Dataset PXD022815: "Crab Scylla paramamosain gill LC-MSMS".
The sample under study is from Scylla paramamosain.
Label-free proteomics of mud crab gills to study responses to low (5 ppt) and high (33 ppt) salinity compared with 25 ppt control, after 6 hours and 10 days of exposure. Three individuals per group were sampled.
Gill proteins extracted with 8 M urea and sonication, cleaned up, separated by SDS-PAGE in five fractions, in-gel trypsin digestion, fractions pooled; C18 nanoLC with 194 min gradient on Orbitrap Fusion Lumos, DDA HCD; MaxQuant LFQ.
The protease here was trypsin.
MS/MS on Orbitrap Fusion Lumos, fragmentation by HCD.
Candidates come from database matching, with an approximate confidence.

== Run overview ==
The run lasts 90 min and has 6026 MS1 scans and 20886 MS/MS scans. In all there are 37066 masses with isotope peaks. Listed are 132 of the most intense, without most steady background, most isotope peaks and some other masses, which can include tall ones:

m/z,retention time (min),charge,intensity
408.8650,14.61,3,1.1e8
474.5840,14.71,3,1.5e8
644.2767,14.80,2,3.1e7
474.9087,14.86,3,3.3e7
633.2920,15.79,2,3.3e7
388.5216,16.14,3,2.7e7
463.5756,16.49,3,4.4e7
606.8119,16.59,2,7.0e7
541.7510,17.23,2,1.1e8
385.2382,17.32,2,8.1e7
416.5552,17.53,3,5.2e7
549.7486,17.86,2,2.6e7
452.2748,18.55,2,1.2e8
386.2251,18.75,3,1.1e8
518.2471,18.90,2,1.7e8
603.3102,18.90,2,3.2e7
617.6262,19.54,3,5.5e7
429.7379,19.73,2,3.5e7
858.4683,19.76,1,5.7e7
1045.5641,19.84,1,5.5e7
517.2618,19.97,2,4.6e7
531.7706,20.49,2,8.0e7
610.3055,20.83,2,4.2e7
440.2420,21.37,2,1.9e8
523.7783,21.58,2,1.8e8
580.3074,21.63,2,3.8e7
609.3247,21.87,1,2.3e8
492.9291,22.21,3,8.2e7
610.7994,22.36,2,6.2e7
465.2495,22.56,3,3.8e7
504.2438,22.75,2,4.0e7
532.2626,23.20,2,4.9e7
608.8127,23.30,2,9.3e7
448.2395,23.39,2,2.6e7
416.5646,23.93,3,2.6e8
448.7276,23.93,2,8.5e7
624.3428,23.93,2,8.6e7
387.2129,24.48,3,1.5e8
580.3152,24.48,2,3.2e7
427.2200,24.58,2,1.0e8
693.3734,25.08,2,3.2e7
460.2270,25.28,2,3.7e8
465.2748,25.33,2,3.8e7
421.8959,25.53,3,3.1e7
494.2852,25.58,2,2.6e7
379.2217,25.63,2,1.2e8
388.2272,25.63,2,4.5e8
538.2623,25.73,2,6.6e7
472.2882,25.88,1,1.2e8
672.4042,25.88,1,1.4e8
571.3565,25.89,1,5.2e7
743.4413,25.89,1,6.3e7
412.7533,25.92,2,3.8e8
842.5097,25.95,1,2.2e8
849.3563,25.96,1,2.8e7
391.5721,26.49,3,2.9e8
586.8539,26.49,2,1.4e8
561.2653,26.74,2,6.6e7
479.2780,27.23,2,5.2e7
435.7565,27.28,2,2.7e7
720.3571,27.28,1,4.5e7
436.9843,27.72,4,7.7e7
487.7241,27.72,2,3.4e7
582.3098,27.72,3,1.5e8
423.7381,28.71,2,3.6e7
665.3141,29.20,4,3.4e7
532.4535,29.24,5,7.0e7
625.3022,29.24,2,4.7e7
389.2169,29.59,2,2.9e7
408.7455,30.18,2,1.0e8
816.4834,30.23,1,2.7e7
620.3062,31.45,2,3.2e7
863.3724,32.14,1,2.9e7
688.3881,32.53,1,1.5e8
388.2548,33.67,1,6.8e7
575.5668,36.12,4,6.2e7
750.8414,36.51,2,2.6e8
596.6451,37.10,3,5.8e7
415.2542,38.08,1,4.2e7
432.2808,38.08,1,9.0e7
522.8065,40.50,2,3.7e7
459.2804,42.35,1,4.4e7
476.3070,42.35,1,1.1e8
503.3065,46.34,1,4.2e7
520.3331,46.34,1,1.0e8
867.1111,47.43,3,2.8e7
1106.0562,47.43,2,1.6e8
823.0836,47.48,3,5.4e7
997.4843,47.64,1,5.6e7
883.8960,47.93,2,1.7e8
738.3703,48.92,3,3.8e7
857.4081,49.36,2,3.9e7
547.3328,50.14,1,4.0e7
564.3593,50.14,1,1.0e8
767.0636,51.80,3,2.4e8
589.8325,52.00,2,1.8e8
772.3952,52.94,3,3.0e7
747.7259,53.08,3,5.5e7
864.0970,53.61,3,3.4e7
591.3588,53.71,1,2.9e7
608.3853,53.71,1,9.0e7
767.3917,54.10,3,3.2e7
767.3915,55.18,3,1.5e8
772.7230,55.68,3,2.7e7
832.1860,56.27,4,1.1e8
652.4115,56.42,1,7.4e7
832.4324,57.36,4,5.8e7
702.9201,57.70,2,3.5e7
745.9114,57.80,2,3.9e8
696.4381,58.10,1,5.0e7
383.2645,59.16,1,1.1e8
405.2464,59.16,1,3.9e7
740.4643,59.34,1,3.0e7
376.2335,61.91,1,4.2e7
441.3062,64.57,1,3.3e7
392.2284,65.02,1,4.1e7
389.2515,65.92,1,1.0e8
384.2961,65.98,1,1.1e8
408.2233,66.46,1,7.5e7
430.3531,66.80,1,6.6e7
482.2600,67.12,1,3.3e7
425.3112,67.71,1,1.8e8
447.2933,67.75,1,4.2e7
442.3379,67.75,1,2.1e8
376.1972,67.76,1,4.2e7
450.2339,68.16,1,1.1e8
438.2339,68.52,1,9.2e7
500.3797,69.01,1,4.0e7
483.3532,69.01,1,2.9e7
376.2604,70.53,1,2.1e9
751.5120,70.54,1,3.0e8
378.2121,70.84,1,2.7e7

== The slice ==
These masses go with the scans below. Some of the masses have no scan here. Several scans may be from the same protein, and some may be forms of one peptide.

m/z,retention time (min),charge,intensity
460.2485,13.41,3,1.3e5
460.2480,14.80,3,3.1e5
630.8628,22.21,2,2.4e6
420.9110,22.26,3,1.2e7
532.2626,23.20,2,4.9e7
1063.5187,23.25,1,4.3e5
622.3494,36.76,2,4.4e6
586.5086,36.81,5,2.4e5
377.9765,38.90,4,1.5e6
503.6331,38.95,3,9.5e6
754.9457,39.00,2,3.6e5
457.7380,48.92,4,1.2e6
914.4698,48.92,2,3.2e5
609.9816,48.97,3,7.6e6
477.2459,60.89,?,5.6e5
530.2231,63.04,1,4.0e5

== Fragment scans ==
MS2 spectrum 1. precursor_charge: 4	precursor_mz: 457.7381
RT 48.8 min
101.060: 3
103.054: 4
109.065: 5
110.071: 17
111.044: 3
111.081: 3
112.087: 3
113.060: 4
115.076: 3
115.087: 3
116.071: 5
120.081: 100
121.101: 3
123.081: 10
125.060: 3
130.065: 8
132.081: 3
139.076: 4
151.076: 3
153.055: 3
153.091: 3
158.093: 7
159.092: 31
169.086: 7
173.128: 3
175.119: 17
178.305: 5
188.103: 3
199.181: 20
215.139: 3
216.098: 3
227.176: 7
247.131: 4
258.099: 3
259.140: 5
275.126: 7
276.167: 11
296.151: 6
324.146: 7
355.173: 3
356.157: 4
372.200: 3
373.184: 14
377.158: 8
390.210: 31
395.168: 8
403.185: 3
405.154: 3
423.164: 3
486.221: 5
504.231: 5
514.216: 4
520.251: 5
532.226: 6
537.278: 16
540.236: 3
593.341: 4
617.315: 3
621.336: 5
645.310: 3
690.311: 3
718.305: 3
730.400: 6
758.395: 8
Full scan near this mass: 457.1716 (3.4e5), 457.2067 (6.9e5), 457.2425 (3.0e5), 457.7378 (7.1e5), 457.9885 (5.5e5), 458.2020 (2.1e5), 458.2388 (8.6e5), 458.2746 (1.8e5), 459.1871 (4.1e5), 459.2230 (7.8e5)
Best match: LLEQHHWFSLFNTR [99%]
Marked peaks: imm(H) (110.07) | imm(R-NH3) (112.09) | imm(F) (120.08) | y_1-NH3 (158.09) | imm(W) (159.09) | y_1 (175.12) | internal NT-CO (188.10) | a_2 (199.18) | internal NT (216.10) | b_2 (227.18) | internal HH-CO (247.13) | y_2-NH3 (259.14) | internal HH (275.13) | y_2 (276.17) | internal HW-CO (296.15) | internal HW (324.15) | y_3-H2O (372.20) | y_3-NH3 (373.18) | internal EQH-H2O (377.16) | y_3 (390.21) | internal EQH (395.17) | internal QHH (403.19) | y_4-NH3 (520.25) | internal EQHH (532.23) | y_4 (537.28) | a_5 (593.34) | b_5 (621.34) | a_6 (730.40) | b_6 (758.40)

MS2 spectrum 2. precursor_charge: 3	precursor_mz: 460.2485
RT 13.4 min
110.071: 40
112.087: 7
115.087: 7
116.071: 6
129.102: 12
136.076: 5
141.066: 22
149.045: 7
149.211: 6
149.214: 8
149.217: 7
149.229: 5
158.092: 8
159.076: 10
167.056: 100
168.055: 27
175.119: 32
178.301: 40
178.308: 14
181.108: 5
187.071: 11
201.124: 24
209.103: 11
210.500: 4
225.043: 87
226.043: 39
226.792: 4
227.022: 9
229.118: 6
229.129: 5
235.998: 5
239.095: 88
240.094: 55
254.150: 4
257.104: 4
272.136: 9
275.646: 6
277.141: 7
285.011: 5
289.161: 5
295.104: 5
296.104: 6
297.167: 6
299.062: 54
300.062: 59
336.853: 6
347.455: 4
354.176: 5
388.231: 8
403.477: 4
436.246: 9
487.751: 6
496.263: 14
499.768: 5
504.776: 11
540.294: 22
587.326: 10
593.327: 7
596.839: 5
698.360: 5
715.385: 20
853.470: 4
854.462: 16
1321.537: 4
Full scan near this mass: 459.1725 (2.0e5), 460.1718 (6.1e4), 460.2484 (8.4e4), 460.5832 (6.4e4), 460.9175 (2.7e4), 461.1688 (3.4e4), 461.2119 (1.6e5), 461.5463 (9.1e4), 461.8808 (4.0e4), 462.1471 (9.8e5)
Best match: ADLAHRQQAVNR [99%]
Marked peaks: imm(H) (110.07) | imm(R-NH3) (112.09) | y_1-NH3 (158.09) | a_2 (159.08) | y_1 (175.12) | b_2 (187.07) | y_2-NH3 (272.14) | y_2 (289.16) | y_3 (388.23) | y_7++ (436.25) | b_9++ (496.26) | y_8++ (504.78) | y_9++ (540.29) | y_5 (587.33) | y_10++ (596.84) | y_6-NH3 (698.36) | y_6 (715.39) | y_7-NH3 (854.46)

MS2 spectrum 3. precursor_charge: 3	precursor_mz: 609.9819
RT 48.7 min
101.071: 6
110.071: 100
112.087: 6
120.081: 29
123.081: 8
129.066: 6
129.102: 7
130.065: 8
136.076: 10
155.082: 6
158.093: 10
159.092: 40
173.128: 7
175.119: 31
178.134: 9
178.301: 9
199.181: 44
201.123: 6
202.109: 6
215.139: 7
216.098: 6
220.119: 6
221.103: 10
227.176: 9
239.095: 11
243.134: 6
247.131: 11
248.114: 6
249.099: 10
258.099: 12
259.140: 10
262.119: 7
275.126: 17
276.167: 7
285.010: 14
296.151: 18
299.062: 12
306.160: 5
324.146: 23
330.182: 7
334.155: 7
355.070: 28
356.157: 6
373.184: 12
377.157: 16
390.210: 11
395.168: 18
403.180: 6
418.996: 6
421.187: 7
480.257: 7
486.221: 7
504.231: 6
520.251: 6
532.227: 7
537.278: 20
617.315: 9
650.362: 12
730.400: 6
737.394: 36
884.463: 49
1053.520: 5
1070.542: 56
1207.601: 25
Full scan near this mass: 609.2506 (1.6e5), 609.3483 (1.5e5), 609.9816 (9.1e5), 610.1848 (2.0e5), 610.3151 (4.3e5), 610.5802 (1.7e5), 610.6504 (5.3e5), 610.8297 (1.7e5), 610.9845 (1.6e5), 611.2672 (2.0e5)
The same neutral mass as scan 1, at another charge and at about the same time. The peaks in common include scan 1's b_2, y_1, y_2, y_3 and y_4.
Best match: LLEQHHWFSLFNTR [99%]
Marked peaks: imm(Q) (101.07) | imm(H) (110.07) | imm(R-NH3) (112.09) | imm(F) (120.08) | y_1-NH3 (158.09) | imm(W) (159.09) | internal SL-CO (173.13) | y_1 (175.12) | a_2 (199.18) | internal SL (201.12) | internal LE-CO (215.14) | internal NT (216.10) | b_2 (227.18) | internal LE (243.13) | internal HH-CO (247.13) | y_2-NH3 (259.14) | internal FN (262.12) | internal HH (275.13) | y_2 (276.17) | internal HW-CO (296.15) | internal WF-CO (306.16) | internal HW (324.15) | internal WF (334.16) | y_3-NH3 (373.18) | internal EQH-H2O (377.16) | y_3 (390.21) | internal EQH (395.17) | internal WFS-H2O (403.18) | internal WFS (421.19) | y_4-NH3 (520.25) | internal EQHH (532.23) | y_4 (537.28) | y_5 (650.36) | y_6 (737.39) | y_7 (884.46) | y_8-NH3 (1053.52) | y_8 (1070.54) | y_9 (1207.60)

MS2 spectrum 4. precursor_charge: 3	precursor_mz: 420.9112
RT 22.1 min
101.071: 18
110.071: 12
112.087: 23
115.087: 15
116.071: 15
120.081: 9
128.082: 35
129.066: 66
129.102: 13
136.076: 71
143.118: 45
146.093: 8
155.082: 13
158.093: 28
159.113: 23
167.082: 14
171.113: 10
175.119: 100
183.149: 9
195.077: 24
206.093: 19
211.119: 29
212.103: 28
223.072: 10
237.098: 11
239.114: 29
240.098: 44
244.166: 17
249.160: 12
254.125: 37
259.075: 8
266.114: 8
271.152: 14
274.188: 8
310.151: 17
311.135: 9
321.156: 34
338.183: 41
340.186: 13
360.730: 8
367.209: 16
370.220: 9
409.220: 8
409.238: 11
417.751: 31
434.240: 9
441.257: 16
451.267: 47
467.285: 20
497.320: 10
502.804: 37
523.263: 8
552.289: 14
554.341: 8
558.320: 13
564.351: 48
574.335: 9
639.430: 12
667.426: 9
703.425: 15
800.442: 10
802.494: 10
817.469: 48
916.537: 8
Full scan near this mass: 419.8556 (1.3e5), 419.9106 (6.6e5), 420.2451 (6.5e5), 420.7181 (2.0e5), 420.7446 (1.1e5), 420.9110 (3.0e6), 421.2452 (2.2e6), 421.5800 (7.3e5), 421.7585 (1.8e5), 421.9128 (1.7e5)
Best match: QQAVNRLLYR [99%]
Marked peaks: a_1 (101.07) | imm(R-NH3) (112.09) | imm(Y) (136.08) | internal AV-CO (143.12) | y_1-NH3 (158.09) | internal AV (171.11) | y_1 (175.12) | b_2-H2O (239.11) | b_2-NH3 (240.10) | internal NR (271.15) | b_3-H2O (310.15) | b_3-NH3 (311.14) | y_2-NH3 (321.16) | y_2 (338.18) | b_6-H2O++ (340.19) | y_5++ (360.73) | internal VNR (370.22) | b_4-H2O (409.22) | y_6-NH3++ (409.24) | y_6++ (417.75) | y_3-NH3 (434.24) | internal AVNR (441.26) | y_3 (451.27) | y_7++ (467.29) | internal NRLL (497.32) | y_8++ (502.80) | b_5-H2O (523.26) | y_9-NH3++ (558.32) | y_4 (564.35) | y_5-NH3 (703.43) | y_6-NH3 (817.47) | y_7-NH3 (916.54)

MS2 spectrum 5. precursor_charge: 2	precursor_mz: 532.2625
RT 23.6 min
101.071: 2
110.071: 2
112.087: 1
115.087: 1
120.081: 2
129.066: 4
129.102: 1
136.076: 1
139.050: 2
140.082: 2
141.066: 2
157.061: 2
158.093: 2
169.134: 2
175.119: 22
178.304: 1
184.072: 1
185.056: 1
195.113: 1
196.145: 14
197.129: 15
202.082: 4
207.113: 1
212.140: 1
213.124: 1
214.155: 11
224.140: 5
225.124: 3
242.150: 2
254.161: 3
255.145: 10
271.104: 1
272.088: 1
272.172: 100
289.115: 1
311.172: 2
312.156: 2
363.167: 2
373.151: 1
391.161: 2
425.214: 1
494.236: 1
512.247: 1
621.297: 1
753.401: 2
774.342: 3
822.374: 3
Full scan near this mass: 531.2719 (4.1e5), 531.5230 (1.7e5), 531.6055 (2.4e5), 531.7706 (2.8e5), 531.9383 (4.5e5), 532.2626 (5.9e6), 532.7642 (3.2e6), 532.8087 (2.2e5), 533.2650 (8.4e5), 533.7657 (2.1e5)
Best match: QLSNSFDPR [99%]
Marked peaks: a_1 (101.07) | imm(R-NH3) (112.09) | imm(F) (120.08) | y_1-NH3 (158.09) | y_1 (175.12) | internal SN-H2O (184.07) | internal SN (202.08) | a_2 (214.16) | b_2-H2O (224.14) | b_2-NH3 (225.12) | b_2 (242.15) | y_2-H2O (254.16) | y_2-NH3 (255.15) | internal SNS-H2O (271.10) | y_2 (272.17) | internal SNS (289.12) | b_3-H2O (311.17) | b_3-NH3 (312.16) | b_4-H2O (425.21) | b_5-H2O (512.25) | y_5 (621.30) | b_7-H2O (774.34) | y_7 (822.37)

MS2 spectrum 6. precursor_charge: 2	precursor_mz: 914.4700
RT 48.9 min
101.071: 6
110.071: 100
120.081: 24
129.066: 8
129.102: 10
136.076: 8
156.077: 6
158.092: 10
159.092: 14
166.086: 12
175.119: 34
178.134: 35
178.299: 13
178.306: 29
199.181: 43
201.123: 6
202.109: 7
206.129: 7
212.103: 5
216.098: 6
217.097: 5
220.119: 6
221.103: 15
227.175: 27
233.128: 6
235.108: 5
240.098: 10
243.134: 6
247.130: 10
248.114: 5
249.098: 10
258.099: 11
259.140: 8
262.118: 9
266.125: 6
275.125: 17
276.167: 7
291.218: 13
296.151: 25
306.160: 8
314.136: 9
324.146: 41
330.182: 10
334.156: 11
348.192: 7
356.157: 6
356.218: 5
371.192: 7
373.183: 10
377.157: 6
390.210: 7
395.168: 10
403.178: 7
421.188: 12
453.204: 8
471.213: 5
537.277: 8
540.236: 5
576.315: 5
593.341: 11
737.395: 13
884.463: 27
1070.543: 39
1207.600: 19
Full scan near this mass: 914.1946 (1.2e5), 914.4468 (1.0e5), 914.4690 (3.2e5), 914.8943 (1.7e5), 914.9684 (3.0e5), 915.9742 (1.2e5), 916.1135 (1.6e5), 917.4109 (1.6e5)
The same neutral mass as scan 3, at another charge and at about the same time. Recurring here: scan 3's y_1, y_2, y_3, y_4, y_6, y_7, y_8 and y_9.
Best match: LLEQHHWFSLFNTR [99%]
Marked peaks: imm(Q) (101.07) | imm(H) (110.07) | imm(F) (120.08) | y_1-NH3 (158.09) | imm(W) (159.09) | y_1 (175.12) | a_2 (199.18) | internal SL (201.12) | internal NT (216.10) | internal FS-H2O (217.10) | b_2 (227.18) | internal FS (235.11) | internal LE (243.13) | internal HH-CO (247.13) | y_2-NH3 (259.14) | internal FN (262.12) | internal QH (266.13) | internal HH (275.13) | y_2 (276.17) | internal HW-CO (296.15) | internal WF-CO (306.16) | internal HW (324.15) | internal FSL-H2O (330.18) | internal WF (334.16) | internal FSL (348.19) | b_3 (356.22) | internal LEQ (371.19) | y_3-NH3 (373.18) | internal EQH-H2O (377.16) | y_3 (390.21) | internal EQH (395.17) | internal WFS-H2O (403.18) | internal WFS (421.19) | internal HWF (471.21) | y_4 (537.28) | y_6 (737.40) | y_7 (884.46) | y_8 (1070.54) | y_9 (1207.60)

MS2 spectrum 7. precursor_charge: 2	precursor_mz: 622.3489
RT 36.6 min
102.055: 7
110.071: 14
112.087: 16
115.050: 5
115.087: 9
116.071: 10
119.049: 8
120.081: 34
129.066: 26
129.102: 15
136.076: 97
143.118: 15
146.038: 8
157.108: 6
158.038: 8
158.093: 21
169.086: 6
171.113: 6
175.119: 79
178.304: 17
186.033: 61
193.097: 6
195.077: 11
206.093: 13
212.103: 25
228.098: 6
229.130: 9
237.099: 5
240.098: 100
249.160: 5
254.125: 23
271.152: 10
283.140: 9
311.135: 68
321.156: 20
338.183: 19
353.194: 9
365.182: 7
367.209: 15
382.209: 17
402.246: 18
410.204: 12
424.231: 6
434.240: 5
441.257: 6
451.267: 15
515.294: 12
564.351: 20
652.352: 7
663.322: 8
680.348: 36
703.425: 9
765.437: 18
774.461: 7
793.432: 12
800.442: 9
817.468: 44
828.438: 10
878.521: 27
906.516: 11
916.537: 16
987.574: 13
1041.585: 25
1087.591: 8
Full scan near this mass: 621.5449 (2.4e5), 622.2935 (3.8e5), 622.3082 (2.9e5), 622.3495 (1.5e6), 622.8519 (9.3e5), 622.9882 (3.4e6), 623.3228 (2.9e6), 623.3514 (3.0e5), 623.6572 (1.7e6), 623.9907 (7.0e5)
Compared with scan 4, the neutral mass is about 17.03 Da lighter. Shared peaks include that scan's y_1, y_2, y_3 and y_4.
Best match: [Gln->pyro-Glu]-QQAVNRLLYR [99%]
Marked peaks: imm(R-NH3) (112.09) | imm(Y) (136.08) | internal AV-CO (143.12) | y_1-H2O (157.11) | y_1-NH3 (158.09) | internal AV (171.11) | y_1 (175.12) | a_2 (212.10) | b_2 (240.10) | internal NR (271.15) | a_3 (283.14) | b_3 (311.14) | y_2-NH3 (321.16) | y_2 (338.18) | a_4 (382.21) | b_4 (410.20) | y_3-NH3 (434.24) | internal AVNR (441.26) | y_3 (451.27) | y_4 (564.35) | a_6 (652.35) | b_6-NH3 (663.32) | b_6 (680.35) | y_5-NH3 (703.43) | a_7 (765.44) | b_7 (793.43) | y_6-NH3 (817.47) | a_8 (878.52) | b_8 (906.52) | y_7-NH3 (916.54) | y_8-NH3 (987.57)

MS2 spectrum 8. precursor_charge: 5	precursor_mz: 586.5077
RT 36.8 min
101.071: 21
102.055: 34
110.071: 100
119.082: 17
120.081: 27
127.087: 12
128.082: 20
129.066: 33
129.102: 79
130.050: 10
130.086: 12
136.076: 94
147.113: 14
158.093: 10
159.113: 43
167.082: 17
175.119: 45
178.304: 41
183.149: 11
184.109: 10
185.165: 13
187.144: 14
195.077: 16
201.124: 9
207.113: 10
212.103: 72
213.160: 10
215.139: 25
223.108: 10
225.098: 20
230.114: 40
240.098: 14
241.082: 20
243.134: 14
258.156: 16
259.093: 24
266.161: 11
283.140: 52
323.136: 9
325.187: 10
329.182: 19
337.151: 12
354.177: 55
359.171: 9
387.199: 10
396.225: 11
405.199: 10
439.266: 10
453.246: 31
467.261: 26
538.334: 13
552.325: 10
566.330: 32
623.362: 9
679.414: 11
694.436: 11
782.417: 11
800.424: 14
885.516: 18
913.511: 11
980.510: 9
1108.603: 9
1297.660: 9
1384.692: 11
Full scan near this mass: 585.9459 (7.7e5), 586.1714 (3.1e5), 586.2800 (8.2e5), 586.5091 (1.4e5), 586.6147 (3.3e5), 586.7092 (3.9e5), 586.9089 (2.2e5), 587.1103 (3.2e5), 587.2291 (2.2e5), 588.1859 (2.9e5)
Best match: IPNAAVLLEQPNFHSHTVRVYHKEE [90%]
Marked peaks: imm(Q) (101.07) | imm(E) (102.06) | imm(H) (110.07) | imm(F) (120.08) | y_1-H2O (130.05) | imm(Y) (136.08) | a_2 (183.15) | y_2-H2O (259.09) | internal PNA (283.14) | b_3 (325.19) | internal PNAA (354.18) | internal PNF (359.17) | b_4 (396.23) | y_3 (405.20) | a_5 (439.27) | internal PNAAV (453.25) | b_5 (467.26) | a_6 (538.33) | b_6 (566.33) | b_7 (679.41) | y_10 (1297.66) | y_11 (1384.69)

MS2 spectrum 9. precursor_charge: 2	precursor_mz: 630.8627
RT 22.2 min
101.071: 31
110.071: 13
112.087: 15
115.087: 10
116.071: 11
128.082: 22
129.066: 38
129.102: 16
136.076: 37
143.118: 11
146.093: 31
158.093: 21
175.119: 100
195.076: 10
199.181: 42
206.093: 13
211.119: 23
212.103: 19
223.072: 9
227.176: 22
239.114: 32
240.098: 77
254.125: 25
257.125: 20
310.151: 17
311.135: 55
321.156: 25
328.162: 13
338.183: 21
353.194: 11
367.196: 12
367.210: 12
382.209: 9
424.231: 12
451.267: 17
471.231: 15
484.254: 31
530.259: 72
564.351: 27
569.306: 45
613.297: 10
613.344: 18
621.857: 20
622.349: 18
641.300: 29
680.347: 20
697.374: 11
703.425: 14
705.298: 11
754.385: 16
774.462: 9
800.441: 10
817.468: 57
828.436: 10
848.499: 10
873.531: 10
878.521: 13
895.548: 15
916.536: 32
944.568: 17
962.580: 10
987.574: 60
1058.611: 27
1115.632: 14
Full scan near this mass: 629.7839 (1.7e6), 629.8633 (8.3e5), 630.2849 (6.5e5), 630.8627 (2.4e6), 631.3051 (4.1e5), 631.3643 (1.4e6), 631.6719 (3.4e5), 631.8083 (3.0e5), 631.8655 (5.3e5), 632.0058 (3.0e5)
Same neutral mass as scan 4, in a different charge state and at about the same time. The peaks in common include that scan's y_1, y_2, y_3 and y_4.
Best match: QQAVNRLLYR [99%]
Marked peaks: a_1 (101.07) | imm(R-NH3) (112.09) | imm(Y) (136.08) | y_1-NH3 (158.09) | y_1 (175.12) | internal LL-CO (199.18) | internal LL (227.18) | b_2-H2O (239.11) | b_2-NH3 (240.10) | b_2 (257.13) | b_3-H2O (310.15) | b_3-NH3 (311.14) | y_2-NH3 (321.16) | b_3 (328.16) | y_2 (338.18) | y_3 (451.27) | y_4 (564.35) | parent-H2O++ (621.86) | parent-NH3++ (622.35) | b_6-NH3 (680.35) | b_6 (697.37) | y_5-NH3 (703.43) | y_6-NH3 (817.47) | y_7-NH3 (916.54) | y_8-NH3 (987.57) | y_9-NH3 (1115.63)

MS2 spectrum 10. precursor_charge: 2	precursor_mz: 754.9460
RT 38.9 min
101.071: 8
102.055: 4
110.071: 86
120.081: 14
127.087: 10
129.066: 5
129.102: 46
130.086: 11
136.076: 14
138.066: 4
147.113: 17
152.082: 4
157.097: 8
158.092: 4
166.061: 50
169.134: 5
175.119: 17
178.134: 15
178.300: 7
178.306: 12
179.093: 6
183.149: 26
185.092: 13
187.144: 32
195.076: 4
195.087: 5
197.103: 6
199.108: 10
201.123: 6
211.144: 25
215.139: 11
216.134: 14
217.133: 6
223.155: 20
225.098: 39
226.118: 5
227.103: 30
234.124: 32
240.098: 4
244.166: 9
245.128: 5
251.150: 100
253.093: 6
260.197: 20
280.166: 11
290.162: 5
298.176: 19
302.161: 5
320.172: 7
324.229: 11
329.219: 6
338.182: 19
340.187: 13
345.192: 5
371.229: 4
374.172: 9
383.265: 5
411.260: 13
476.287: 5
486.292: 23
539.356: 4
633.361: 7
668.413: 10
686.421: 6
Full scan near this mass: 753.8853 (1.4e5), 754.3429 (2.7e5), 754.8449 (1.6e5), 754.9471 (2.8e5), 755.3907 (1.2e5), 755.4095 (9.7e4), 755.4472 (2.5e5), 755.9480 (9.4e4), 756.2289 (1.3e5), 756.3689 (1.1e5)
Best match: IHSPILSKFPELK [99%]
Marked peaks: imm(E) (102.06) | imm(H) (110.07) | imm(F) (120.08) | y_1-H2O (129.10) | y_1-NH3 (130.09) | y_1 (147.11) | a_2 (223.16) | b_2 (251.15) | y_2 (260.20) | internal SPI-H2O (280.17) | internal SPI (298.18) | b_3-H2O (320.17) | internal PIL (324.23) | internal LSK (329.22) | b_3 (338.18) | internal PEL (340.19) | y_3-H2O (371.23) | internal FPE (374.17) | internal SPIL (411.26) | internal LSKF (476.29) | y_4 (486.29) | internal PILSK (539.36) | y_5 (633.36) | internal PILSKF (686.42)

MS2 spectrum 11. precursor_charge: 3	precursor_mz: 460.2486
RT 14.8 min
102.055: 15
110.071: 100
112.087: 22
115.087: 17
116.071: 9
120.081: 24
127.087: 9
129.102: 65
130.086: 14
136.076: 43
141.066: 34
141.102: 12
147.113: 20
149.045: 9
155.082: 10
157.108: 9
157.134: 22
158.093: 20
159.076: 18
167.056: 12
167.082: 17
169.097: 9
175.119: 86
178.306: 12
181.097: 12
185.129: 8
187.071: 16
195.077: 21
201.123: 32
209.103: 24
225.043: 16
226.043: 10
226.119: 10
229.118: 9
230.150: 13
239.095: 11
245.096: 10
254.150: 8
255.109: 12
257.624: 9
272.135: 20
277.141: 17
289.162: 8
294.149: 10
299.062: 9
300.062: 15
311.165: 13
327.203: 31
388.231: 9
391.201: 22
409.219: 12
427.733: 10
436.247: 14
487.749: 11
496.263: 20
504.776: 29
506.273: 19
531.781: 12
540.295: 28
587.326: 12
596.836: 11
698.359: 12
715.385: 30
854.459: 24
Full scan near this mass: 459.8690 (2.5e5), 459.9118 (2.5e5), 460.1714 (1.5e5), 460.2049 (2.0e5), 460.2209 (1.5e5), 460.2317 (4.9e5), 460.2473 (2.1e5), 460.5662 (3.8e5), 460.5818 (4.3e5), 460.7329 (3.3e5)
Same precursor as scan 2. Shared peaks include scan 2's y_2, y_3, y_5, y_6, y_7++, y_8++, y_9++ and y_10++.
Best match: ADLAHRQQAVNR [99%]
Marked peaks: imm(H) (110.07) | imm(R-NH3) (112.09) | y_1-H2O (157.11) | y_1-NH3 (158.09) | a_2 (159.08) | y_1 (175.12) | b_2 (187.07) | y_2-NH3 (272.14) | y_2 (289.16) | y_3 (388.23) | y_7-NH3++ (427.73) | y_7++ (436.25) | b_9-NH3++ (487.75) | b_9++ (496.26) | y_8++ (504.78) | y_9-NH3++ (531.78) | y_9++ (540.30) | y_5 (587.33) | y_10++ (596.84) | y_6-NH3 (698.36) | y_6 (715.39) | y_7-NH3 (854.46)

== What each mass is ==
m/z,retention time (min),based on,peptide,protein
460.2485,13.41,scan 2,ADLAHRQQAVNR,Tyrosinase copper-binding domain-containing protein (A0AAW0UDF1)
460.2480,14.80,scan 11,ADLAHRQQAVNR,Tyrosinase copper-binding domain-containing protein (A0AAW0UDF1)
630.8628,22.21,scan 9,QQAVNRLLYR,Tyrosinase copper-binding domain-containing protein (A0AAW0UDF1)
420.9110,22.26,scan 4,QQAVNRLLYR,Tyrosinase copper-binding domain-containing protein (A0AAW0UDF1)
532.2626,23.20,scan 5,QLSNSFDPR,Tyrosinase copper-binding domain-containing protein (A0AAW0UDF1)
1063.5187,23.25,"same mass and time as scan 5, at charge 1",QLSNSFDPR,Tyrosinase copper-binding domain-containing protein (A0AAW0UDF1)
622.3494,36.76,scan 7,[Gln->pyro-Glu]-QQAVNRLLYR,Tyrosinase copper-binding domain-containing protein (A0AAW0UDF1)
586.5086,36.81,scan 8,IPNAAVLLEQPNFHSHTVRVYHKEE,a variant or close relative of Tyrosinase copper-binding domain-containing protein (A0AAW0UDF1)
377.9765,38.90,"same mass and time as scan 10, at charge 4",IHSPILSKFPELK,Tyrosinase copper-binding domain-containing protein (A0AAW0UDF1)
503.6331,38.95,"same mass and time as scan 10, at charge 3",IHSPILSKFPELK,Tyrosinase copper-binding domain-containing protein (A0AAW0UDF1)
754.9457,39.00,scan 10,IHSPILSKFPELK,Tyrosinase copper-binding domain-containing protein (A0AAW0UDF1)
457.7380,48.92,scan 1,LLEQHHWFSLFNTR,Tyrosinase copper-binding domain-containing protein (A0AAW0UDF1)
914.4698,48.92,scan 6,LLEQHHWFSLFNTR,Tyrosinase copper-binding domain-containing protein (A0AAW0UDF1)
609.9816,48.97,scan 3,LLEQHHWFSLFNTR,Tyrosinase copper-binding domain-containing protein (A0AAW0UDF1)
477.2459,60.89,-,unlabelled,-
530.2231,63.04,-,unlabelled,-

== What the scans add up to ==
- Scans 1, 2, 3, 4, 5, 6, 7, 8, 9, 10 and 11: 6 peptides of Tyrosinase copper-binding domain-containing protein (O3P69_004988, A0AAW0UDF1) or of its close relatives.